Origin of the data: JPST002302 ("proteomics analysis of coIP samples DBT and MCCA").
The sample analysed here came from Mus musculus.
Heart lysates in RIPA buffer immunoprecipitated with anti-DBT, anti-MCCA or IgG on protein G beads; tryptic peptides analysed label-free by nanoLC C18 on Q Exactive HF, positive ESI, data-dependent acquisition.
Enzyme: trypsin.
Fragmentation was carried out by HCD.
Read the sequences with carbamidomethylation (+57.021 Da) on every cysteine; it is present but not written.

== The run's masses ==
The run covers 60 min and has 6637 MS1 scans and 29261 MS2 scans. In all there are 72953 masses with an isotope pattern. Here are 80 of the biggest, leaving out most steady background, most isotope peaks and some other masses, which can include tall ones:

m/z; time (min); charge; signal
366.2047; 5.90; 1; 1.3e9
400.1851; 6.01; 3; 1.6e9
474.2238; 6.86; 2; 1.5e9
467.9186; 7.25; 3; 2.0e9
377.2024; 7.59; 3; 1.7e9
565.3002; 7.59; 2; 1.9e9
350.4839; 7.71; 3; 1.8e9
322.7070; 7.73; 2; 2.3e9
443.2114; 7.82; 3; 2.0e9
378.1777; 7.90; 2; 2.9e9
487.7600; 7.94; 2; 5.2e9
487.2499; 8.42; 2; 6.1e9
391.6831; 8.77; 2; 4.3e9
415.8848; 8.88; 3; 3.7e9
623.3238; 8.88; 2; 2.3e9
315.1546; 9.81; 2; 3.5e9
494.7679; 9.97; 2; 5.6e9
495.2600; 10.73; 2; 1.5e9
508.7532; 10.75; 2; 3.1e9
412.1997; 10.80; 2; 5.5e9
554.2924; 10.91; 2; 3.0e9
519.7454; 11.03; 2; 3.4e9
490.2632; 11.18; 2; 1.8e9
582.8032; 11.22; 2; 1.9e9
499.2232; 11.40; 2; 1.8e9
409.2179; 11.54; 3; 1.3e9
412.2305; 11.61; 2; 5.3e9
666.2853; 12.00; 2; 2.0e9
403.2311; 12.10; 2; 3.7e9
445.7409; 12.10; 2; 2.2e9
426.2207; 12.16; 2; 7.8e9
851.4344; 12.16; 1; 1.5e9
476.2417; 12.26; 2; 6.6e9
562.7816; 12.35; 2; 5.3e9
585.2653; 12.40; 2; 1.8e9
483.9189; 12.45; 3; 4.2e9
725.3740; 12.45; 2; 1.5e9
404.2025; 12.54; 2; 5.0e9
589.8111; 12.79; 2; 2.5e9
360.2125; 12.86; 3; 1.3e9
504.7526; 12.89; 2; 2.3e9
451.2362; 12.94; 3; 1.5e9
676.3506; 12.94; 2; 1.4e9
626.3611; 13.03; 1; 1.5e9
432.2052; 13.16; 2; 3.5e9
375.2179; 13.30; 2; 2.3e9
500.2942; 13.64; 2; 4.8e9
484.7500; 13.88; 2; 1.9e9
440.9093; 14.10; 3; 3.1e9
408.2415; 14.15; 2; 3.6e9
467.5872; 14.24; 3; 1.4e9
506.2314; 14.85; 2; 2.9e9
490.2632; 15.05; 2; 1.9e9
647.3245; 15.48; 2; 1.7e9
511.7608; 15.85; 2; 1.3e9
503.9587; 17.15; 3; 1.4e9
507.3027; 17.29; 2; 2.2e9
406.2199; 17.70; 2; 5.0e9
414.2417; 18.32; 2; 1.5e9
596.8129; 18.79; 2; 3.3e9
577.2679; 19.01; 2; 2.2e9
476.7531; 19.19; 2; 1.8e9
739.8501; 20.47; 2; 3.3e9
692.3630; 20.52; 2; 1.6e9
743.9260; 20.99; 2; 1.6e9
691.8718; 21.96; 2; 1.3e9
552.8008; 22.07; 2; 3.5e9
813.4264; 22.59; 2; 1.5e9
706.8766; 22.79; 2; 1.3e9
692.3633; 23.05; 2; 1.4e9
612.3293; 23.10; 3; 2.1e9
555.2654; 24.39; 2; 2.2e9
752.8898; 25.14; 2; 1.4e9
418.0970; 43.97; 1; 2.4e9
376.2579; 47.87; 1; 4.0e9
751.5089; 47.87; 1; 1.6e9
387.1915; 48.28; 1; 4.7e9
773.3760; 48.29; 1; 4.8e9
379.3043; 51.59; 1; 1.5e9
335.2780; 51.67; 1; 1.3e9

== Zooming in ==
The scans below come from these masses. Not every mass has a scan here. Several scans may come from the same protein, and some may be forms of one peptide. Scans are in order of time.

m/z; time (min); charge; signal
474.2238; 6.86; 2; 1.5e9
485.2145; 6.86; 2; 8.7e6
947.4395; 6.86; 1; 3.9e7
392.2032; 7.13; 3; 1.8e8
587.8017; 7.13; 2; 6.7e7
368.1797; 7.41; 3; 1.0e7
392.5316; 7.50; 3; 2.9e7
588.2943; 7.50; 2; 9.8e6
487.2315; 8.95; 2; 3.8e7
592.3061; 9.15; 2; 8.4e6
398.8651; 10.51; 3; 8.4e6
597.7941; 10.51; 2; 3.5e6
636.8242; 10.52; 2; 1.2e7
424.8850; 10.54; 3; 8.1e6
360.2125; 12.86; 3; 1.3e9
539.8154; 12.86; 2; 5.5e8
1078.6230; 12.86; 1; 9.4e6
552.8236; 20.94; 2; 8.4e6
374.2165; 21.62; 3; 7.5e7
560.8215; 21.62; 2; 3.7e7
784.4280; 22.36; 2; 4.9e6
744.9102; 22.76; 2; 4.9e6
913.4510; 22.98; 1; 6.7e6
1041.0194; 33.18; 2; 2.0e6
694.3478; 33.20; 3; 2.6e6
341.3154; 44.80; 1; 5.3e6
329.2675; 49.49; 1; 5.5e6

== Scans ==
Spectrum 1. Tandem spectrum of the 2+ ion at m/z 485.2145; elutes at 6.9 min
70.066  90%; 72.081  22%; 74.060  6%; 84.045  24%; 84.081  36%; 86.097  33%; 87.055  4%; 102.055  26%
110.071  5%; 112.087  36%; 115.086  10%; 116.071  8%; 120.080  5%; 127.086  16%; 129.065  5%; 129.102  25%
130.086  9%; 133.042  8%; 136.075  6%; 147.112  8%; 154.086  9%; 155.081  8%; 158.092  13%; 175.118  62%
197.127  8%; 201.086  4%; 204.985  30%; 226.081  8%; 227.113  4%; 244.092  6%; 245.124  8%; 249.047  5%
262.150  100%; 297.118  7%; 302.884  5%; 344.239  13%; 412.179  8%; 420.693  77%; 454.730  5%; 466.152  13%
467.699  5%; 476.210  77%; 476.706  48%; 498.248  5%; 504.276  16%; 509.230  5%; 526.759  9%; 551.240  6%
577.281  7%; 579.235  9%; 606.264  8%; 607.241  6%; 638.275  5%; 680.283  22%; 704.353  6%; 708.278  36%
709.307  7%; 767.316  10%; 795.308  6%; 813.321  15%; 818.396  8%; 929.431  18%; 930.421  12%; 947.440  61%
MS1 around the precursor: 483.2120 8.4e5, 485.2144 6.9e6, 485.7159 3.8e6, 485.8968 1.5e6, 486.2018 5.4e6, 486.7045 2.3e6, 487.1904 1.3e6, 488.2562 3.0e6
Assigned peaks: 175.118 = y_1, 262.150 = y_2, 504.276 = y_4, 704.353 = y_6, 818.396 = y_7, 466.152 = b_4, 579.235 = b_5, 708.278 = b_6, 795.308 = b_7, 158.092 = y_1-NH3, 245.124 = y_2-NH3, 249.047 = b_2-NH3, 551.240 = a_5, 680.283 = a_6, 767.316 = a_7, 476.210 = prec-H2O++, 476.706 = prec-NH3++, 84.045 = imm(E-H2O), 86.097 = imm(L/I), 87.055 = imm(N), 102.055 = imm(E), 112.087 = imm(R-NH3)
Rank 1: ENAELESR, carrying a sodium ion in place of a proton (+21.982 Da) at an undetermined site
Probability correct: 90%

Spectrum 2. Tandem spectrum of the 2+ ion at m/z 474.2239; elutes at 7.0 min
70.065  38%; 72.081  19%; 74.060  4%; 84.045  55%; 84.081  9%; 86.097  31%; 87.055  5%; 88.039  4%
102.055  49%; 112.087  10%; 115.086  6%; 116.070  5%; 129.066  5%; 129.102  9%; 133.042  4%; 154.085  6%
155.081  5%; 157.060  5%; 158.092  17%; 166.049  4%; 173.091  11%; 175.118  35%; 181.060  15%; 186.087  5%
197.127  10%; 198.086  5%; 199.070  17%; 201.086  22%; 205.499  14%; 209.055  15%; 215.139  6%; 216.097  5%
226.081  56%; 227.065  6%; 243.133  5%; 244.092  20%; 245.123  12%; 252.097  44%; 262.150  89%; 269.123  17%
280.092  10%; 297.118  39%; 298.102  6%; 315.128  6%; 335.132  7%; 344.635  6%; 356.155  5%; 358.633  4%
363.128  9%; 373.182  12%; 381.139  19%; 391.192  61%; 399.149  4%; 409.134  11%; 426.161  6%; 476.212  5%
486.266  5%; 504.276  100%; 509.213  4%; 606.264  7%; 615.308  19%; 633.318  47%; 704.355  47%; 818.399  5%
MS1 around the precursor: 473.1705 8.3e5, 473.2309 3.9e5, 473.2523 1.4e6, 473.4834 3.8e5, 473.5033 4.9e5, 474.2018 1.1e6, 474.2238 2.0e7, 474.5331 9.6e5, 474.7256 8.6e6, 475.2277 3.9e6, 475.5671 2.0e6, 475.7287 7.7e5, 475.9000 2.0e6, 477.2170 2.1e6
Relative to scan 1, this peptide measures about 21.98 Da lighter. The peaks in common include scan 1's y_1, y_2, y_4, y_6 and y_7.
Assigned peaks: 175.118 = y_1, 262.150 = y_2, 391.192 = y_3, 504.276 = y_4, 633.318 = y_5, 704.355 = y_6, 818.399 = y_7, 244.092 = b_2, 315.128 = b_3, 158.092 = y_1-NH3, 245.123 = y_2-NH3, 373.182 = y_3-H2O, 486.266 = y_4-H2O, 615.308 = y_5-H2O, 226.081 = b_2-H2O, 227.065 = b_2-NH3, 297.118 = b_3-H2O, 298.102 = b_3-NH3, 426.161 = b_4-H2O, 102.055 = a_1, 216.097 = a_2, 173.091 = int(AE-CO), 186.087 = int(NA), 201.086 = int(AE), 215.139 = int(EL-CO), 243.133 = int(EL), 84.045 = imm(E-H2O), 86.097 = imm(L/I), 87.055 = imm(N), 112.087 = imm(R-NH3)
Rank 1: ENAELESR
Probability correct: 99%

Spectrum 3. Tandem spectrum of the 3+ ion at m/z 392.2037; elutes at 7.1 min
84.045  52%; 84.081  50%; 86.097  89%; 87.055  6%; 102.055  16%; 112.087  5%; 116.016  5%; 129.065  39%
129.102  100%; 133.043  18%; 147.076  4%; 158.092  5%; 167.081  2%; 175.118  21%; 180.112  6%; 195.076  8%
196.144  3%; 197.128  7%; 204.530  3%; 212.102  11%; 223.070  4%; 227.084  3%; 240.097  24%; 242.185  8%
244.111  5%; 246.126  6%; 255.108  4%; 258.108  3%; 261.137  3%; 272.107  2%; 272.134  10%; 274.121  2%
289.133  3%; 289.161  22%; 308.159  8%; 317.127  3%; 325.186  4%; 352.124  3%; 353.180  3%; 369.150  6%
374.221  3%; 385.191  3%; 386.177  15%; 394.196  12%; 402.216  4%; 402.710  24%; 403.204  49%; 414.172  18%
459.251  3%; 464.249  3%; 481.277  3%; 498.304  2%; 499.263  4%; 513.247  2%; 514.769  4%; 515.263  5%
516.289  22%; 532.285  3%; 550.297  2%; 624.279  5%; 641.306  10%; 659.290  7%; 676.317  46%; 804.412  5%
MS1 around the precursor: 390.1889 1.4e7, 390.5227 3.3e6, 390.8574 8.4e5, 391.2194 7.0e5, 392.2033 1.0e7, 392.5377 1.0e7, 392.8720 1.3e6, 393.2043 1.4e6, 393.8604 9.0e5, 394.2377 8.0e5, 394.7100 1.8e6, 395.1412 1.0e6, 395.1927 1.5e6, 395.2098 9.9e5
Assigned peaks: 175.118 = y_1, 289.161 = y_2, 403.204 = y_3, 516.289 = y_4, 676.317 = y_5, 804.412 = y_6, 402.710 = y_6++, 459.251 = y_7++, 258.108 = b_2, 158.092 = y_1-NH3, 272.134 = y_2-NH3, 385.191 = y_3-H2O, 386.177 = y_3-NH3, 499.263 = y_4-NH3, 659.290 = y_5-NH3, 394.196 = y_6-NH3++, 514.769 = y_8-NH3++, 240.097 = b_2-H2O, 353.180 = b_3-H2O, 481.277 = b_4-H2O, 641.306 = b_5-H2O, 102.055 = a_1, 242.185 = int(IK), 246.126 = int(CL-CO), 261.137 = int(KC-CO), 274.121 = int(CL), 289.133 = int(KC), 402.216 = int(IKC), 84.045 = imm(E-H2O), 84.081 = imm(K-NH3), 86.097 = imm(L/I), 87.055 = imm(N), 112.087 = imm(R-NH3), 133.043 = imm(C(cam))
Rank 1: EQIKCLNNR
Probability correct: 99%

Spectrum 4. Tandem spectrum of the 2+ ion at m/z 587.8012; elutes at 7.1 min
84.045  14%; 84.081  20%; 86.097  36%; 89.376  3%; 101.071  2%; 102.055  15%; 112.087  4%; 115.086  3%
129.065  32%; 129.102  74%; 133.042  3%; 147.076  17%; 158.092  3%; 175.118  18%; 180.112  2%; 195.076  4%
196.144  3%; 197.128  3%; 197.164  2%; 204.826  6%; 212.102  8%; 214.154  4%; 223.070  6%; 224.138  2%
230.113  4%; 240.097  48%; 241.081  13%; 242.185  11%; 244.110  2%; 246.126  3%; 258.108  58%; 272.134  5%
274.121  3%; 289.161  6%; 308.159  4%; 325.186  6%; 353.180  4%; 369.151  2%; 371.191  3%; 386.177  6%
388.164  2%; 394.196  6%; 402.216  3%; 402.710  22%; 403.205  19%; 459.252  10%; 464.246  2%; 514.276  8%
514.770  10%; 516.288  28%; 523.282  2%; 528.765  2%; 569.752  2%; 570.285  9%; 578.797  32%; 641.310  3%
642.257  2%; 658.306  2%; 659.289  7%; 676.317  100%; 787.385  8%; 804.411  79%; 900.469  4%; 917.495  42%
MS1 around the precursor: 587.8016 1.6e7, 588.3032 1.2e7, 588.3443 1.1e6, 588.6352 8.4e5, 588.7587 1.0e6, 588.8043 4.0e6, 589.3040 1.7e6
The same neutral mass as scan 3, at another charge and at about the same time. The peaks in common include scan 3's y_1, y_2, y_3, y_4, y_5, y_6, y_6++ and y_7++.
Assigned peaks: 175.118 = y_1, 289.161 = y_2, 403.205 = y_3, 516.288 = y_4, 676.317 = y_5, 804.411 = y_6, 402.710 = y_6++, 917.495 = y_7, 459.252 = y_7++, 523.282 = y_8++, 258.108 = b_2, 371.191 = b_3, 158.092 = y_1-NH3, 272.134 = y_2-NH3, 386.177 = y_3-NH3, 659.289 = y_5-NH3, 787.385 = y_6-NH3, 394.196 = y_6-NH3++, 900.469 = y_7-NH3, 514.770 = y_8-NH3++, 240.097 = b_2-H2O, 241.081 = b_2-NH3, 353.180 = b_3-H2O, 641.310 = b_5-H2O, 102.055 = a_1, 230.113 = a_2, 578.797 = prec-H2O++, 242.185 = int(IK), 246.126 = int(CL-CO), 274.121 = int(CL), 388.164 = int(CLN), 402.216 = int(IKC), 84.045 = imm(E-H2O), 84.081 = imm(K-NH3), 86.097 = imm(L/I), 101.071 = imm(Q), 112.087 = imm(R-NH3), 133.042 = imm(C(cam))
Rank 1: EQIKCLNNR
Probability correct: 99%

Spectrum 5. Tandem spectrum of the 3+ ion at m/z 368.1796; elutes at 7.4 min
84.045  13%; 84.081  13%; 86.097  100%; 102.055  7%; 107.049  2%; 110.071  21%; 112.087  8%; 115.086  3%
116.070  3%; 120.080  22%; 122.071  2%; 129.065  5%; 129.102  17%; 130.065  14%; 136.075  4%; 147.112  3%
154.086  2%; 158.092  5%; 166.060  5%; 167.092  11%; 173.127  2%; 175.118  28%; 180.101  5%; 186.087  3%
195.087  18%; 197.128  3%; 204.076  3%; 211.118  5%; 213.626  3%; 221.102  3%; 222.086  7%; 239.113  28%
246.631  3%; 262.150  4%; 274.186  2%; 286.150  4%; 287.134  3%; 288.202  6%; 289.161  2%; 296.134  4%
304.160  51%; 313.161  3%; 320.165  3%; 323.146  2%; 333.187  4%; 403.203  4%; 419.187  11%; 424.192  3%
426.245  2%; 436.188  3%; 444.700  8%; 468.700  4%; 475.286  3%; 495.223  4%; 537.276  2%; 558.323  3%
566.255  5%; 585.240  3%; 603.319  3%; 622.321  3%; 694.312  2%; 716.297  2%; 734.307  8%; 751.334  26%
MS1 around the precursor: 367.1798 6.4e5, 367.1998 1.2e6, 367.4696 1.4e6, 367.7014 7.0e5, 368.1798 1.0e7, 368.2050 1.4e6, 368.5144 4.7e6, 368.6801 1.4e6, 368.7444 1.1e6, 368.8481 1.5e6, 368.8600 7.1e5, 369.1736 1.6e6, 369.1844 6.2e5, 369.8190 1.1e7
Assigned peaks: 175.118 = y_1, 304.160 = y_2, 419.187 = y_3, 566.255 = y_4, 694.312 = y_5, 751.334 = y_6, 444.700 = y_7++, 495.223 = y_8++, 537.276 = b_5, 158.092 = y_1-NH3, 286.150 = y_2-H2O, 287.134 = y_2-NH3, 734.307 = y_6-NH3, 436.188 = y_7-NH3++, 197.128 = b_2-H2O, 167.092 = int(HG-CO), 186.087 = int(GQ), 195.087 = int(HG), 211.118 = int(TH-CO), 221.102 = int(TH-H2O), 239.113 = int(TH), 296.134 = int(THG), 323.146 = int(HGQ), 424.192 = int(THGQ), 84.045 = imm(E-H2O), 86.097 = imm(L/I), 102.055 = imm(E), 110.071 = imm(H), 112.087 = imm(R-NH3), 120.080 = imm(F)
Rank 1: ITHGQFDER
Probability correct: 99%
From: Creatine kinase S-type, mitochondrial (Ckmt2, Q6P8J7)

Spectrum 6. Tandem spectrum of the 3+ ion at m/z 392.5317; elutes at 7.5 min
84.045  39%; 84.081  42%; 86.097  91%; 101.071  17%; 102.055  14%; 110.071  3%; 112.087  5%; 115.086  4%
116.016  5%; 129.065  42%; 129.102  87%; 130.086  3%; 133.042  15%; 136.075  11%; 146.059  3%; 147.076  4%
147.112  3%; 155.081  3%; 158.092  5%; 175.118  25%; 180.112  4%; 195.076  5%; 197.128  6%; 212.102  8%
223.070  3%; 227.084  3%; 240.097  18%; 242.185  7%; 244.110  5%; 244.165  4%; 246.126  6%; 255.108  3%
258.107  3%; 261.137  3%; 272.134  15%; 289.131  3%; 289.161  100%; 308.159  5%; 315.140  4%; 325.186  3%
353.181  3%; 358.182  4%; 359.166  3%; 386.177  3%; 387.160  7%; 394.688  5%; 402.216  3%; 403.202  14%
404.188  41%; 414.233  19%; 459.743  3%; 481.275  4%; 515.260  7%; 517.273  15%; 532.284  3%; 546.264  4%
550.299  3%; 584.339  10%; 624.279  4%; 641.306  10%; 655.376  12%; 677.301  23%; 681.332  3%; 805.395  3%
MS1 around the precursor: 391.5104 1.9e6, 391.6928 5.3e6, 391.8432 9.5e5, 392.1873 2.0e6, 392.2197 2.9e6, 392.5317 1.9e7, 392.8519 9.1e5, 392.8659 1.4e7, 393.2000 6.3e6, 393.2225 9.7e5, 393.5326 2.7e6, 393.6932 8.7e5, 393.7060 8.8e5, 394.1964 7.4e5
Compared with scan 3, the neutral mass is about 0.98 Da heavier. Recurring here: that scan's b_2, y_1 and y_2. Moved by the same mass, divided by the ion's charge: scan 3's y_3 to 404.188, y_4 to 517.273, y_5 to 677.301, y_6 to 805.395, y_6++ to 403.202.
Assigned peaks: 175.118 = y_1, 289.161 = y_2, 404.188 = y_3, 517.273 = y_4, 677.301 = y_5, 805.395 = y_6, 403.202 = y_6++, 459.743 = y_7++, 258.107 = b_2, 158.092 = y_1-NH3, 272.134 = y_2-NH3, 386.177 = y_3-H2O, 387.160 = y_3-NH3, 394.688 = y_6-NH3++, 515.260 = y_8-NH3++, 240.097 = b_2-H2O, 353.181 = b_3-H2O, 481.275 = b_4-H2O, 641.306 = b_5-H2O, 102.055 = a_1, 242.185 = int(IK), 261.137 = int(KC-CO), 289.131 = int(KC), 402.216 = int(IKC), 84.045 = imm(E-H2O), 84.081 = imm(K-NH3), 86.097 = imm(L/I), 101.071 = imm(Q), 112.087 = imm(R-NH3), 133.042 = imm(C(cam))
Rank 1: EQIKCLN[Deamidated]NR
Probability correct: 99%

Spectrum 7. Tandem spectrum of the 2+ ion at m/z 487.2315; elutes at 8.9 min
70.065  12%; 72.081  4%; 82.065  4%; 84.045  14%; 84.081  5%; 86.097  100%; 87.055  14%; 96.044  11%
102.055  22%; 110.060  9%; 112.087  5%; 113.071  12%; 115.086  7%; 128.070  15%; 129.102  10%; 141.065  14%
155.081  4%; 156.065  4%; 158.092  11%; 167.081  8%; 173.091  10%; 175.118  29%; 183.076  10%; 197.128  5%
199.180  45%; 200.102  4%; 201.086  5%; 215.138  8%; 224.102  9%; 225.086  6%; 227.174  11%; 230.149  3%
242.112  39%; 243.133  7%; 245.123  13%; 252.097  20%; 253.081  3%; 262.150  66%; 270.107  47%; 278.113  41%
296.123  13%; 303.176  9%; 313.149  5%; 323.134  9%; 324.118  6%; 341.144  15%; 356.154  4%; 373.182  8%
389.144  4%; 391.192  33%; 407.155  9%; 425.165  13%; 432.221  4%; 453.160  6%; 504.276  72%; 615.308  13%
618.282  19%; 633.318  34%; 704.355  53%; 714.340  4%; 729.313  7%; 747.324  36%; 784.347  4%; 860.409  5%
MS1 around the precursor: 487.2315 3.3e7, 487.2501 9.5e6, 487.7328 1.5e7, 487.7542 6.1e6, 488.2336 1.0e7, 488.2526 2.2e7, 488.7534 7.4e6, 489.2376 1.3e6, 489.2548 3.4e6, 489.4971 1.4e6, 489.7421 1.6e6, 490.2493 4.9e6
Compared with scan 2, this peptide measures about 26.02 Da heavier. The peaks in common include scan 2's y_1, y_2, y_3, y_4, y_5 and y_6. Shifted by that mass: scan 2's b_2 to 270.107, b_3 to 341.144.
Assigned peaks: 175.118 = y_1, 262.150 = y_2, 391.192 = y_3, 504.276 = y_4, 633.318 = y_5, 704.355 = y_6, 156.065 = b_1, 270.107 = b_2, 341.144 = b_3, 158.092 = y_1-NH3, 245.123 = y_2-NH3, 373.182 = y_3-H2O, 615.308 = y_5-H2O, 252.097 = b_2-H2O, 253.081 = b_2-NH3, 323.134 = b_3-H2O, 324.118 = b_3-NH3, 453.160 = b_4-NH3, 128.070 = a_1, 242.112 = a_2, 313.149 = a_3, 173.091 = int(AE-CO), 183.076 = int(AE-H2O), 201.086 = int(AE), 215.138 = int(EL-CO), 243.133 = int(EL), 84.045 = imm(E-H2O), 86.097 = imm(L/I), 87.055 = imm(N), 102.055 = imm(E), 112.087 = imm(R-NH3)
Rank 1: [Delta:H(2)C(2)]-ENAELESR
Probability correct: 80%

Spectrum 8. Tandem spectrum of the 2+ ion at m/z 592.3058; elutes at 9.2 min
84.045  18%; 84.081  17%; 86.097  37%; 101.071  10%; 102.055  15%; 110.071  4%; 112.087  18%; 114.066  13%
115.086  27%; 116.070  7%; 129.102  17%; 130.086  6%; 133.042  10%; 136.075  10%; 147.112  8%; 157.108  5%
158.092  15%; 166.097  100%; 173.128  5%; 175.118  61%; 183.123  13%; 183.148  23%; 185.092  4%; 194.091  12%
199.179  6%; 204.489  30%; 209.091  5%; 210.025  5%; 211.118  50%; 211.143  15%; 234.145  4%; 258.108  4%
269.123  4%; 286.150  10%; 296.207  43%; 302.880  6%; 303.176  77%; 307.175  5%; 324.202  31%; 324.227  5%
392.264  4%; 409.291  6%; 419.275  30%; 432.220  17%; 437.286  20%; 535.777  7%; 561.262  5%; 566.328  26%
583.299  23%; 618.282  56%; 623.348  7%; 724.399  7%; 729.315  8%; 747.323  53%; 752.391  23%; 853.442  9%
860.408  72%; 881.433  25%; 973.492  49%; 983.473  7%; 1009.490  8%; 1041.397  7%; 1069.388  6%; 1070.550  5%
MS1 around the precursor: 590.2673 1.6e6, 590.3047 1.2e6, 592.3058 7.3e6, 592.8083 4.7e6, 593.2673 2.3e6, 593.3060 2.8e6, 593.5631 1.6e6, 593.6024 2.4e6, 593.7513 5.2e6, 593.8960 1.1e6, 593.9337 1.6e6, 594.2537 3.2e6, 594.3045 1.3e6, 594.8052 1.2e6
Assigned peaks: no assignments
Rank 1: unknown

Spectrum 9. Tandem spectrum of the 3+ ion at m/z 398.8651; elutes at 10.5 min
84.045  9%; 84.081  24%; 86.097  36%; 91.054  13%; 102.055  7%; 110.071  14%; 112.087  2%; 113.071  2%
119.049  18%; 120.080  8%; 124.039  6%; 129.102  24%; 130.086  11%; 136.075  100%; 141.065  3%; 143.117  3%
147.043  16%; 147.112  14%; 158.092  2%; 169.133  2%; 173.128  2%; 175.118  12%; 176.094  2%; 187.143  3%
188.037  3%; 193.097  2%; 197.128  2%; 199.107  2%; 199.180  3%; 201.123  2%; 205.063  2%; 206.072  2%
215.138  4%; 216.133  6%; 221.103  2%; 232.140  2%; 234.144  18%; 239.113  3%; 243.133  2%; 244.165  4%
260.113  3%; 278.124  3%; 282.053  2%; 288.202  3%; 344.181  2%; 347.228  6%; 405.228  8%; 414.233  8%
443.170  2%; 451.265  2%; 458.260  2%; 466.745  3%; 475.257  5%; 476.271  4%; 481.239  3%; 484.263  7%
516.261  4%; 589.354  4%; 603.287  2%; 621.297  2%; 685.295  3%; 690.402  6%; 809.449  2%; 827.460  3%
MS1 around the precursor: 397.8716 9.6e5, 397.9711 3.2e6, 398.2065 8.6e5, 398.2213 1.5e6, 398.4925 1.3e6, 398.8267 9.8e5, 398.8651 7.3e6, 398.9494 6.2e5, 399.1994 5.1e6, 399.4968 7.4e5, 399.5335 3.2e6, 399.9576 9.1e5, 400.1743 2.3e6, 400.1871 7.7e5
Assigned peaks: 147.112 = y_1, 234.144 = y_2, 347.228 = y_3, 476.271 = y_4, 589.354 = y_5, 690.402 = y_6, 827.460 = y_7, 414.233 = y_7++, 516.261 = y_9++, 129.102 = y_1-H2O, 130.086 = y_1-NH3, 216.133 = y_2-H2O, 458.260 = y_4-H2O, 809.449 = y_7-H2O, 405.228 = y_7-H2O++, 484.263 = y_9-CH4SO++, 193.097 = a_2, 173.128 = int(IS-CO), 187.143 = int(TL-CO), 197.128 = int(TL-H2O), 201.123 = int(IS), 205.063 = int(GM[Oxidation]), 215.138 = int(TL), 221.103 = int(HT-H2O), 239.113 = int(HT), 243.133 = int(LE), 344.181 = int(TLE), 443.170 = int(GM[Oxidation]HT), 481.239 = int(HTLE), 84.045 = imm(E-H2O), 84.081 = imm(K-NH3), 86.097 = imm(L/I), 102.055 = imm(E), 110.071 = imm(H), 136.075 = imm(Y)
Rank 1: YGM[Oxidation]HTLEISK
Probability correct: 99%
From: Myomesin-1 (Myom1, Q62234)

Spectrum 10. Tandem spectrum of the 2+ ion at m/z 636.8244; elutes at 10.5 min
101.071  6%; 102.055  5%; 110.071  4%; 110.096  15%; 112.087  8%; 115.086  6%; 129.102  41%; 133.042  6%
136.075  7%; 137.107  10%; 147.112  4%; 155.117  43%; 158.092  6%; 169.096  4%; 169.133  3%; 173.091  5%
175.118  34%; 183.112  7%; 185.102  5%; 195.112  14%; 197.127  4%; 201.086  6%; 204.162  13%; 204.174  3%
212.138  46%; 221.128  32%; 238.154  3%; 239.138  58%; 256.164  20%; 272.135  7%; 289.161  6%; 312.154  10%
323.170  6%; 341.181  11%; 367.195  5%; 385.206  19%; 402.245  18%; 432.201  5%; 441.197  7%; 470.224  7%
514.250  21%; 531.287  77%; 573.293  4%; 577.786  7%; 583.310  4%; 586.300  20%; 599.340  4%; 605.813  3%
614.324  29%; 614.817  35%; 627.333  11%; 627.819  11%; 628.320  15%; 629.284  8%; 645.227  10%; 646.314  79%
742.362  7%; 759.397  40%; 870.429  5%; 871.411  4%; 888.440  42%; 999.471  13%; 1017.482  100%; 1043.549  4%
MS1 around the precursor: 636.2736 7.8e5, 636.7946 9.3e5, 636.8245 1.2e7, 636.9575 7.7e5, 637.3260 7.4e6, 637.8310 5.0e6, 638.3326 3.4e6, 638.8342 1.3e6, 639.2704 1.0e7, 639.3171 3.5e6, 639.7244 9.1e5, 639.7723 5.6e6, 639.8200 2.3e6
Assigned peaks: 175.118 = y_1, 289.161 = y_2, 531.287 = y_4, 646.314 = y_5, 759.397 = y_6, 183.112 = b_2, 312.154 = b_3, 514.250 = b_5, 627.333 = b_6, 742.362 = b_7, 158.092 = y_1-NH3, 272.135 = y_2-NH3, 629.284 = y_5-NH3, 155.117 = a_2, 599.340 = a_6, 627.819 = prec-H2O++, 102.055 = imm(E), 112.087 = imm(R-NH3), 628.320 = prec-H2O++ M+1
Rank 1: [Delta:H(2)C(2)]-VGETTIDLENR
Probability correct: 85%
From: Myoferlin (Myof, Q69ZN7)

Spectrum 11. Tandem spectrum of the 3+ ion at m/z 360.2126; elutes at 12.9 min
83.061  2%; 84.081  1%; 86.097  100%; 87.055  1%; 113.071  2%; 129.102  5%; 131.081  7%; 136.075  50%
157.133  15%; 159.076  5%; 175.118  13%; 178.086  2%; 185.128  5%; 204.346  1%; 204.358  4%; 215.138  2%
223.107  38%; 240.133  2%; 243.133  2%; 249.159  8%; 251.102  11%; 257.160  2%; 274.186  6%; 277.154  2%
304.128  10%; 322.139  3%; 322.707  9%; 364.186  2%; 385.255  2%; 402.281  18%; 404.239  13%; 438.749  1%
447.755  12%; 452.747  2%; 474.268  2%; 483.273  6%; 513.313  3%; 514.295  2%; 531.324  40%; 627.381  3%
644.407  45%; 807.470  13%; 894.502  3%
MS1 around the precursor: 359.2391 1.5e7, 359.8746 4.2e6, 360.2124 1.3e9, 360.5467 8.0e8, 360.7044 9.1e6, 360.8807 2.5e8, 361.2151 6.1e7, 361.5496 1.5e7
Assigned peaks: 175.118 = y_1, 274.186 = y_2, 402.281 = y_3, 531.324 = y_4, 644.407 = y_5, 322.707 = y_5++, 807.470 = y_6, 404.239 = y_6++, 894.502 = y_7, 447.755 = y_7++, 483.273 = y_8++, 185.128 = b_2, 257.160 = y_2-NH3, 385.255 = y_3-NH3, 513.313 = y_4-H2O, 514.295 = y_4-NH3, 627.381 = y_5-NH3, 438.749 = y_7-H2O++, 474.268 = y_8-H2O++, 157.133 = a_2, 131.081 = int(AS-CO), 159.076 = int(AS), 215.138 = int(LE-CO), 223.107 = int(SY-CO), 243.133 = int(LE), 249.159 = int(YL-CO), 251.102 = int(SY), 277.154 = int(YL), 304.128 = int(ASY-H2O), 322.139 = int(ASY), 364.186 = int(SYL), 84.081 = imm(K-NH3), 86.097 = imm(L/I), 136.075 = imm(Y)
Rank 1: LASYLEKVR
Probability correct: 99%

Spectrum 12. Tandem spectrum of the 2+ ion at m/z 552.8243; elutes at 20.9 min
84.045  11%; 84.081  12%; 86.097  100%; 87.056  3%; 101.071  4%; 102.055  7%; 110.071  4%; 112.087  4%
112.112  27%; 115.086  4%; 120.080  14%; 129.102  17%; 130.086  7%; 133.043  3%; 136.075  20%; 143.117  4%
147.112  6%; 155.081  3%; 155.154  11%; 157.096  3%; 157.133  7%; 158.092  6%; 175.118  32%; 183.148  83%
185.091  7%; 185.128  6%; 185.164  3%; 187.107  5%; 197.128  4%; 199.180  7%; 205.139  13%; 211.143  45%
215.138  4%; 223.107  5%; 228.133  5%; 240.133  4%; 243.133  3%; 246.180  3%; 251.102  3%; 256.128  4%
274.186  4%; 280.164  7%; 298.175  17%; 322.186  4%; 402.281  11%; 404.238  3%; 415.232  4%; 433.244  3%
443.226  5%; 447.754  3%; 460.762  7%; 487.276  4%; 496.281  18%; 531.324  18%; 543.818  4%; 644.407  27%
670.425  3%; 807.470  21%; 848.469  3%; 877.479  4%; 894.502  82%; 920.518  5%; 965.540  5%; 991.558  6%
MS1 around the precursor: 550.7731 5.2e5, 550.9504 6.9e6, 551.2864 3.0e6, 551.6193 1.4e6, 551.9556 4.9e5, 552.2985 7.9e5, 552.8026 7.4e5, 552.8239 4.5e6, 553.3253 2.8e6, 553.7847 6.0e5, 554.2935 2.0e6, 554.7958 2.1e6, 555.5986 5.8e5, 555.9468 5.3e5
Assigned peaks: 175.118 = y_1, 274.186 = y_2, 402.281 = y_3, 531.324 = y_4, 644.407 = y_5, 807.470 = y_6, 404.238 = y_6++, 894.502 = y_7, 447.754 = y_7++, 965.540 = y_8, 211.143 = b_2, 298.175 = b_3, 158.092 = y_1-NH3, 877.479 = y_7-NH3, 280.164 = b_3-H2O, 443.226 = b_4-H2O, 112.112 = a_1, 183.148 = a_2, 543.818 = prec-H2O++, 215.138 = int(LE-CO), 223.107 = int(SY-CO), 243.133 = int(LE), 251.102 = int(SY), 84.045 = imm(E-H2O), 84.081 = imm(K-NH3), 86.097 = imm(L/I), 102.055 = imm(E), 112.087 = imm(R-NH3), 136.075 = imm(Y)
Rank 1: [Delta:H(2)C(2)]-LASYLEKVR
Probability correct: 35%

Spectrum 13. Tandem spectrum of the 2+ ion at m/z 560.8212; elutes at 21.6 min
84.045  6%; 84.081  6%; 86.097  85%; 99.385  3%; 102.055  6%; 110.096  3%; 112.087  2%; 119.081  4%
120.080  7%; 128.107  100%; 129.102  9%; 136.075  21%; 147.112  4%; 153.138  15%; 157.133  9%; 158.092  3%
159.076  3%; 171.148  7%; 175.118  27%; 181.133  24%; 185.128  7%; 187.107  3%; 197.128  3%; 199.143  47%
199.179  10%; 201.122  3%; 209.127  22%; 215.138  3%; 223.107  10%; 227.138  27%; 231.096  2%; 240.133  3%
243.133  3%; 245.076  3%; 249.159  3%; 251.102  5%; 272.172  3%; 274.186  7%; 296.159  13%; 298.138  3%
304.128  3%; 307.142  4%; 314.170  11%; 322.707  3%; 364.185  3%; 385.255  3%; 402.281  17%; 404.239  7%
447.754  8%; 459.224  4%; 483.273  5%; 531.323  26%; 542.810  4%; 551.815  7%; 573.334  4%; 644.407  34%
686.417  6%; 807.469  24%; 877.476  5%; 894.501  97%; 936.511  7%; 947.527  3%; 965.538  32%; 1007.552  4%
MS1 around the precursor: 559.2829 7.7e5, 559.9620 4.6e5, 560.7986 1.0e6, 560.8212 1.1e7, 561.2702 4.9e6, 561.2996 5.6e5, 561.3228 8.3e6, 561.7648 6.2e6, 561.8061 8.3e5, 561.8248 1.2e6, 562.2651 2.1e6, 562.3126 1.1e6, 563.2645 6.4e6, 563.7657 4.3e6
Against scan 11, the neutral mass is about 42.01 Da heavier. Recurring here: that scan's y_4, y_5, y_5++, y_6, y_6++, y_7, y_7++ and y_8++. Moved by the same mass: that scan's b_2 to 227.138.
Assigned peaks: 175.118 = y_1, 274.186 = y_2, 402.281 = y_3, 531.323 = y_4, 644.407 = y_5, 322.707 = y_5++, 807.469 = y_6, 404.239 = y_6++, 894.501 = y_7, 447.754 = y_7++, 965.538 = y_8, 483.273 = y_8++, 227.138 = b_2, 314.170 = b_3, 158.092 = y_1-NH3, 385.255 = y_3-NH3, 877.476 = y_7-NH3, 947.527 = y_8-H2O, 209.127 = b_2-H2O, 296.159 = b_3-H2O, 459.224 = b_4-H2O, 128.107 = a_1, 199.143 = a_2, 551.815 = prec-H2O++, 159.076 = int(AS), 215.138 = int(LE-CO), 223.107 = int(SY-CO), 243.133 = int(LE), 251.102 = int(SY), 364.185 = int(SYL), 84.045 = imm(E-H2O), 84.081 = imm(K-NH3), 86.097 = imm(L/I), 102.055 = imm(E), 112.087 = imm(R-NH3), 136.075 = imm(Y)
Rank 1: [Acetyl]-LASYLEKVR
Probability correct: 85%

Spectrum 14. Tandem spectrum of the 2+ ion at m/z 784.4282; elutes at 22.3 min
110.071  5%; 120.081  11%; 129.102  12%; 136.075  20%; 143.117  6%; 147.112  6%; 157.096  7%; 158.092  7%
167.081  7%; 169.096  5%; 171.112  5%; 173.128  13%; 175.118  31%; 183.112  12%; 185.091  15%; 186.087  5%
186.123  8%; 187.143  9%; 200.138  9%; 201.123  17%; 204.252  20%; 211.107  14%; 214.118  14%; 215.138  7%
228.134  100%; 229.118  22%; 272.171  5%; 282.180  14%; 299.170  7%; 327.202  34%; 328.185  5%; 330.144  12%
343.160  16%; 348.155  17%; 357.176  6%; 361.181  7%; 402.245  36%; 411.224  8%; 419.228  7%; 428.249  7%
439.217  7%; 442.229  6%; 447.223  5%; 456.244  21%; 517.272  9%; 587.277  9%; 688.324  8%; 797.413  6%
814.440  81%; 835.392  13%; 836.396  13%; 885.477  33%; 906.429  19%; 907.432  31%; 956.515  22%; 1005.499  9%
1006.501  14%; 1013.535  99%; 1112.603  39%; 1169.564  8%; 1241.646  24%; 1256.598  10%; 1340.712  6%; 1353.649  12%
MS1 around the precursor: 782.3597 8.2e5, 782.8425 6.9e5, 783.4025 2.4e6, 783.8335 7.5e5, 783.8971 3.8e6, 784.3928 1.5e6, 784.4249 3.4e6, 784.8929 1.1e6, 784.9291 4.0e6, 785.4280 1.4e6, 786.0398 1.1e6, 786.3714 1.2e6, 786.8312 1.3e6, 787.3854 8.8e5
Assigned peaks: 175.118 = y_1, 402.245 = y_3, 517.272 = y_4, 814.440 = y_7, 885.477 = y_8, 956.515 = y_9, 1013.535 = y_10, 1112.603 = y_11, 1241.646 = y_12, 1340.712 = y_13, 228.134 = b_2, 327.202 = b_3, 456.244 = b_4, 158.092 = y_1-NH3, 797.413 = y_7-NH3, 211.107 = b_2-NH3, 439.217 = b_4-NH3, 200.138 = a_2, 428.249 = a_4, 129.102 = int(VG-CO), 157.096 = int(VG), 169.096 = int(AP), 173.128 = int(TV-CO), 183.112 = int(TV-H2O), 186.123 = int(NV-CO), 201.123 = int(TV), 214.118 = int(NV), 229.118 = int(VE), 299.170 = int(VGAA), 328.185 = int(VEV), 343.160 = int(NVE), 357.176 = int(EVGA), 442.229 = int(NVEV)
Rank 1: LNVEVGAAPTVDLNR
Probability correct: 75%

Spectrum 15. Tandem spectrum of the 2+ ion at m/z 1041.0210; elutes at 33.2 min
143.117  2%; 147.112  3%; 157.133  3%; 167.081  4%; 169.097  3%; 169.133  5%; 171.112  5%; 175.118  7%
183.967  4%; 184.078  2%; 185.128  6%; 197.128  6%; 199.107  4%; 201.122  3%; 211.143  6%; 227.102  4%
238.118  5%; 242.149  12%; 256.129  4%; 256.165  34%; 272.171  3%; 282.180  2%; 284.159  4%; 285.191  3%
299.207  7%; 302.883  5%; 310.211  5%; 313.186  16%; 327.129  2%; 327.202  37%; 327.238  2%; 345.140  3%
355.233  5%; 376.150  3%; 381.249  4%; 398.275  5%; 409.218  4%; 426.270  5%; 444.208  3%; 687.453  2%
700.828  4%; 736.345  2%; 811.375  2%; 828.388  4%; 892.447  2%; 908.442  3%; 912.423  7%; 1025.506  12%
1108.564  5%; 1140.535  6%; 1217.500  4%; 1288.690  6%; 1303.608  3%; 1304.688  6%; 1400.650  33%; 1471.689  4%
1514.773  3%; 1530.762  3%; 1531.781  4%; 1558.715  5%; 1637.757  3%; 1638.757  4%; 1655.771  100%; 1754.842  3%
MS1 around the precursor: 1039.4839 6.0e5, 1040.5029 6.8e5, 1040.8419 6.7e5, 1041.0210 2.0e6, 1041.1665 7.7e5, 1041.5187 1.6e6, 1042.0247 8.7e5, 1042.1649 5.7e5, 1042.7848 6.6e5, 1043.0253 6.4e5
Assigned peaks: 175.118 = y_1, 409.218 = y_3, 811.375 = y_6, 912.423 = y_7, 1025.506 = y_8, 1140.535 = y_9, 1400.650 = y_11, 700.828 = y_11++, 1471.689 = y_12, 736.345 = y_12++, 1558.715 = y_13, 1655.771 = y_14, 828.388 = y_14++, 1754.842 = y_15, 256.165 = b_3, 327.202 = b_4, 426.270 = b_5, 1637.757 = y_14-H2O, 1638.757 = y_14-NH3, 299.207 = a_4, 398.275 = a_5, 143.117 = int(AV-CO), 157.133 = int(AI-CO), 169.097 = int(AP), 169.133 = int(VP-CO), 171.112 = int(AV), 185.128 = int(AI), 197.128 = int(VP), 238.118 = int(PSA-H2O), 256.129 = int(PSA), 284.159 = int(VPS), 355.233 = int(AIAV), 376.150 = int(PYD), 381.249 = int(IAVP)
Rank 1: AAIAVPSAPYDITCLESFR
Probability correct: 99%
From: a variant or close relative of Myomesin-1 (Myom1, Q62234)

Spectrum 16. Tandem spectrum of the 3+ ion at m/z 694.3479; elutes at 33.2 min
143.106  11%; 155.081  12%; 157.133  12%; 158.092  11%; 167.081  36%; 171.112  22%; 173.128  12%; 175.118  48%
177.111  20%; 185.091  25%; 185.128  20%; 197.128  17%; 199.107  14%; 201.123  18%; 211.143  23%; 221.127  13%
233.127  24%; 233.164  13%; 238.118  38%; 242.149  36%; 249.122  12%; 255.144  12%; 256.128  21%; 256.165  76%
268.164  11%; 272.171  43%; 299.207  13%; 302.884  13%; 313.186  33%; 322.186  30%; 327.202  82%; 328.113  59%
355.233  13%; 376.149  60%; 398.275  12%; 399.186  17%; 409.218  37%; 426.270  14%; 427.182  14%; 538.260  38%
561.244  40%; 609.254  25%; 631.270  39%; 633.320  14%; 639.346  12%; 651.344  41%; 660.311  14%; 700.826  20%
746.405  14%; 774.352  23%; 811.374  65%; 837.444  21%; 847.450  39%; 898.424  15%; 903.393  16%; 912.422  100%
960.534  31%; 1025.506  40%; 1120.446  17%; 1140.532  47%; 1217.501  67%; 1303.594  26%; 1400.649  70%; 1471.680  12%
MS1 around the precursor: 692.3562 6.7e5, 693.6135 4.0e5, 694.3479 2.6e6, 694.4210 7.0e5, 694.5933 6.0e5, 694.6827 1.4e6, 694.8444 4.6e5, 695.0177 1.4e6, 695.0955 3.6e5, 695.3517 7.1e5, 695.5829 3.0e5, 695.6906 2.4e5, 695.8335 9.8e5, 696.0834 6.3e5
The same neutral mass as scan 15, in a different charge state and at about the same time. Shared peaks include scan 15's y_3, y_6, y_7, y_8, y_9, y_11, y_11++ and y_12.
Assigned peaks: 175.118 = y_1, 322.186 = y_2, 409.218 = y_3, 538.260 = y_4, 651.344 = y_5, 811.374 = y_6, 912.422 = y_7, 1025.506 = y_8, 1140.532 = y_9, 1303.594 = y_10, 1400.649 = y_11, 700.826 = y_11++, 1471.680 = y_12, 256.165 = b_3, 327.202 = b_4, 426.270 = b_5, 158.092 = y_1-NH3, 299.207 = a_4, 398.275 = a_5, 157.133 = int(AI-CO), 167.081 = int(PS-H2O), 171.112 = int(AV), 185.091 = int(PS), 185.128 = int(AI), 197.128 = int(VP), 238.118 = int(PSA-H2O), 256.128 = int(PSA), 268.164 = int(AVP), 355.233 = int(AIAV), 376.149 = int(PYD), 631.270 = int(PSAPYD)
Rank 1: AAIAVPSAPYDITCLESFR
Probability correct: 99%
From: a variant or close relative of Myomesin-1 (Myom1, Q62234)

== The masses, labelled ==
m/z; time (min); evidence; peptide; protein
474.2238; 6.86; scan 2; ENAELESR; -
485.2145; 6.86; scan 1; ENAELESR with a sodium ion in place of a proton (+21.982 Da) (unlocalised); -
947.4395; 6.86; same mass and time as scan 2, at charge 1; ENAELESR; -
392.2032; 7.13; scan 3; EQIKCLNNR; -
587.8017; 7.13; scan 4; EQIKCLNNR; -
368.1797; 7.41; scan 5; ITHGQFDER; Ckmt2
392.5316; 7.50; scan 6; EQIKCLN[Deamidated]NR; -
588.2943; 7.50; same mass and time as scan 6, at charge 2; EQIKCLN[Deamidated]NR; -
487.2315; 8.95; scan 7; [Delta:H(2)C(2)]-ENAELESR (uncertain); -
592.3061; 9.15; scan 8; not assigned; -
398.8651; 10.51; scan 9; YGM[Oxidation]HTLEISK; Myom1
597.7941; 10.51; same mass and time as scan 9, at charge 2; YGM[Oxidation]HTLEISK; Myom1
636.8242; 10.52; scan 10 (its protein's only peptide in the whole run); [Delta:H(2)C(2)]-VGETTIDLENR; Myof (rests on one peptide)
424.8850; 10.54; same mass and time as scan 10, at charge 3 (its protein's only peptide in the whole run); [Delta:H(2)C(2)]-VGETTIDLENR; Myof (rests on one peptide)
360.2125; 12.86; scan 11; LASYLEKVR; -
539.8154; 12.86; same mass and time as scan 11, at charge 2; LASYLEKVR; -
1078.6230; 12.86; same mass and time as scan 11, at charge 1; LASYLEKVR; -
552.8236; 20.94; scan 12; [Delta:H(2)C(2)]-LASYLEKVR (only a guess); -
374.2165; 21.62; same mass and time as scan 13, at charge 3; [Acetyl]-LASYLEKVR; -
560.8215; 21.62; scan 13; [Acetyl]-LASYLEKVR; -
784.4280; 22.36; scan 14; LNVEVGAAPTVDLNR (uncertain); -
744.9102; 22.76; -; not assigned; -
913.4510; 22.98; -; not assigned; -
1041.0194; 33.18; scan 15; AAIAVPSAPYDITCLESFR; a variant or close relative of Myom1
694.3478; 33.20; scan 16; AAIAVPSAPYDITCLESFR; a variant or close relative of Myom1
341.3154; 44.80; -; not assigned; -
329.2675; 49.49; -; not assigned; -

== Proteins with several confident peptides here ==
- Scans 9, 15 and 16: 2 peptides of Myomesin-1 (Myom1, Q62234) or of its close relatives.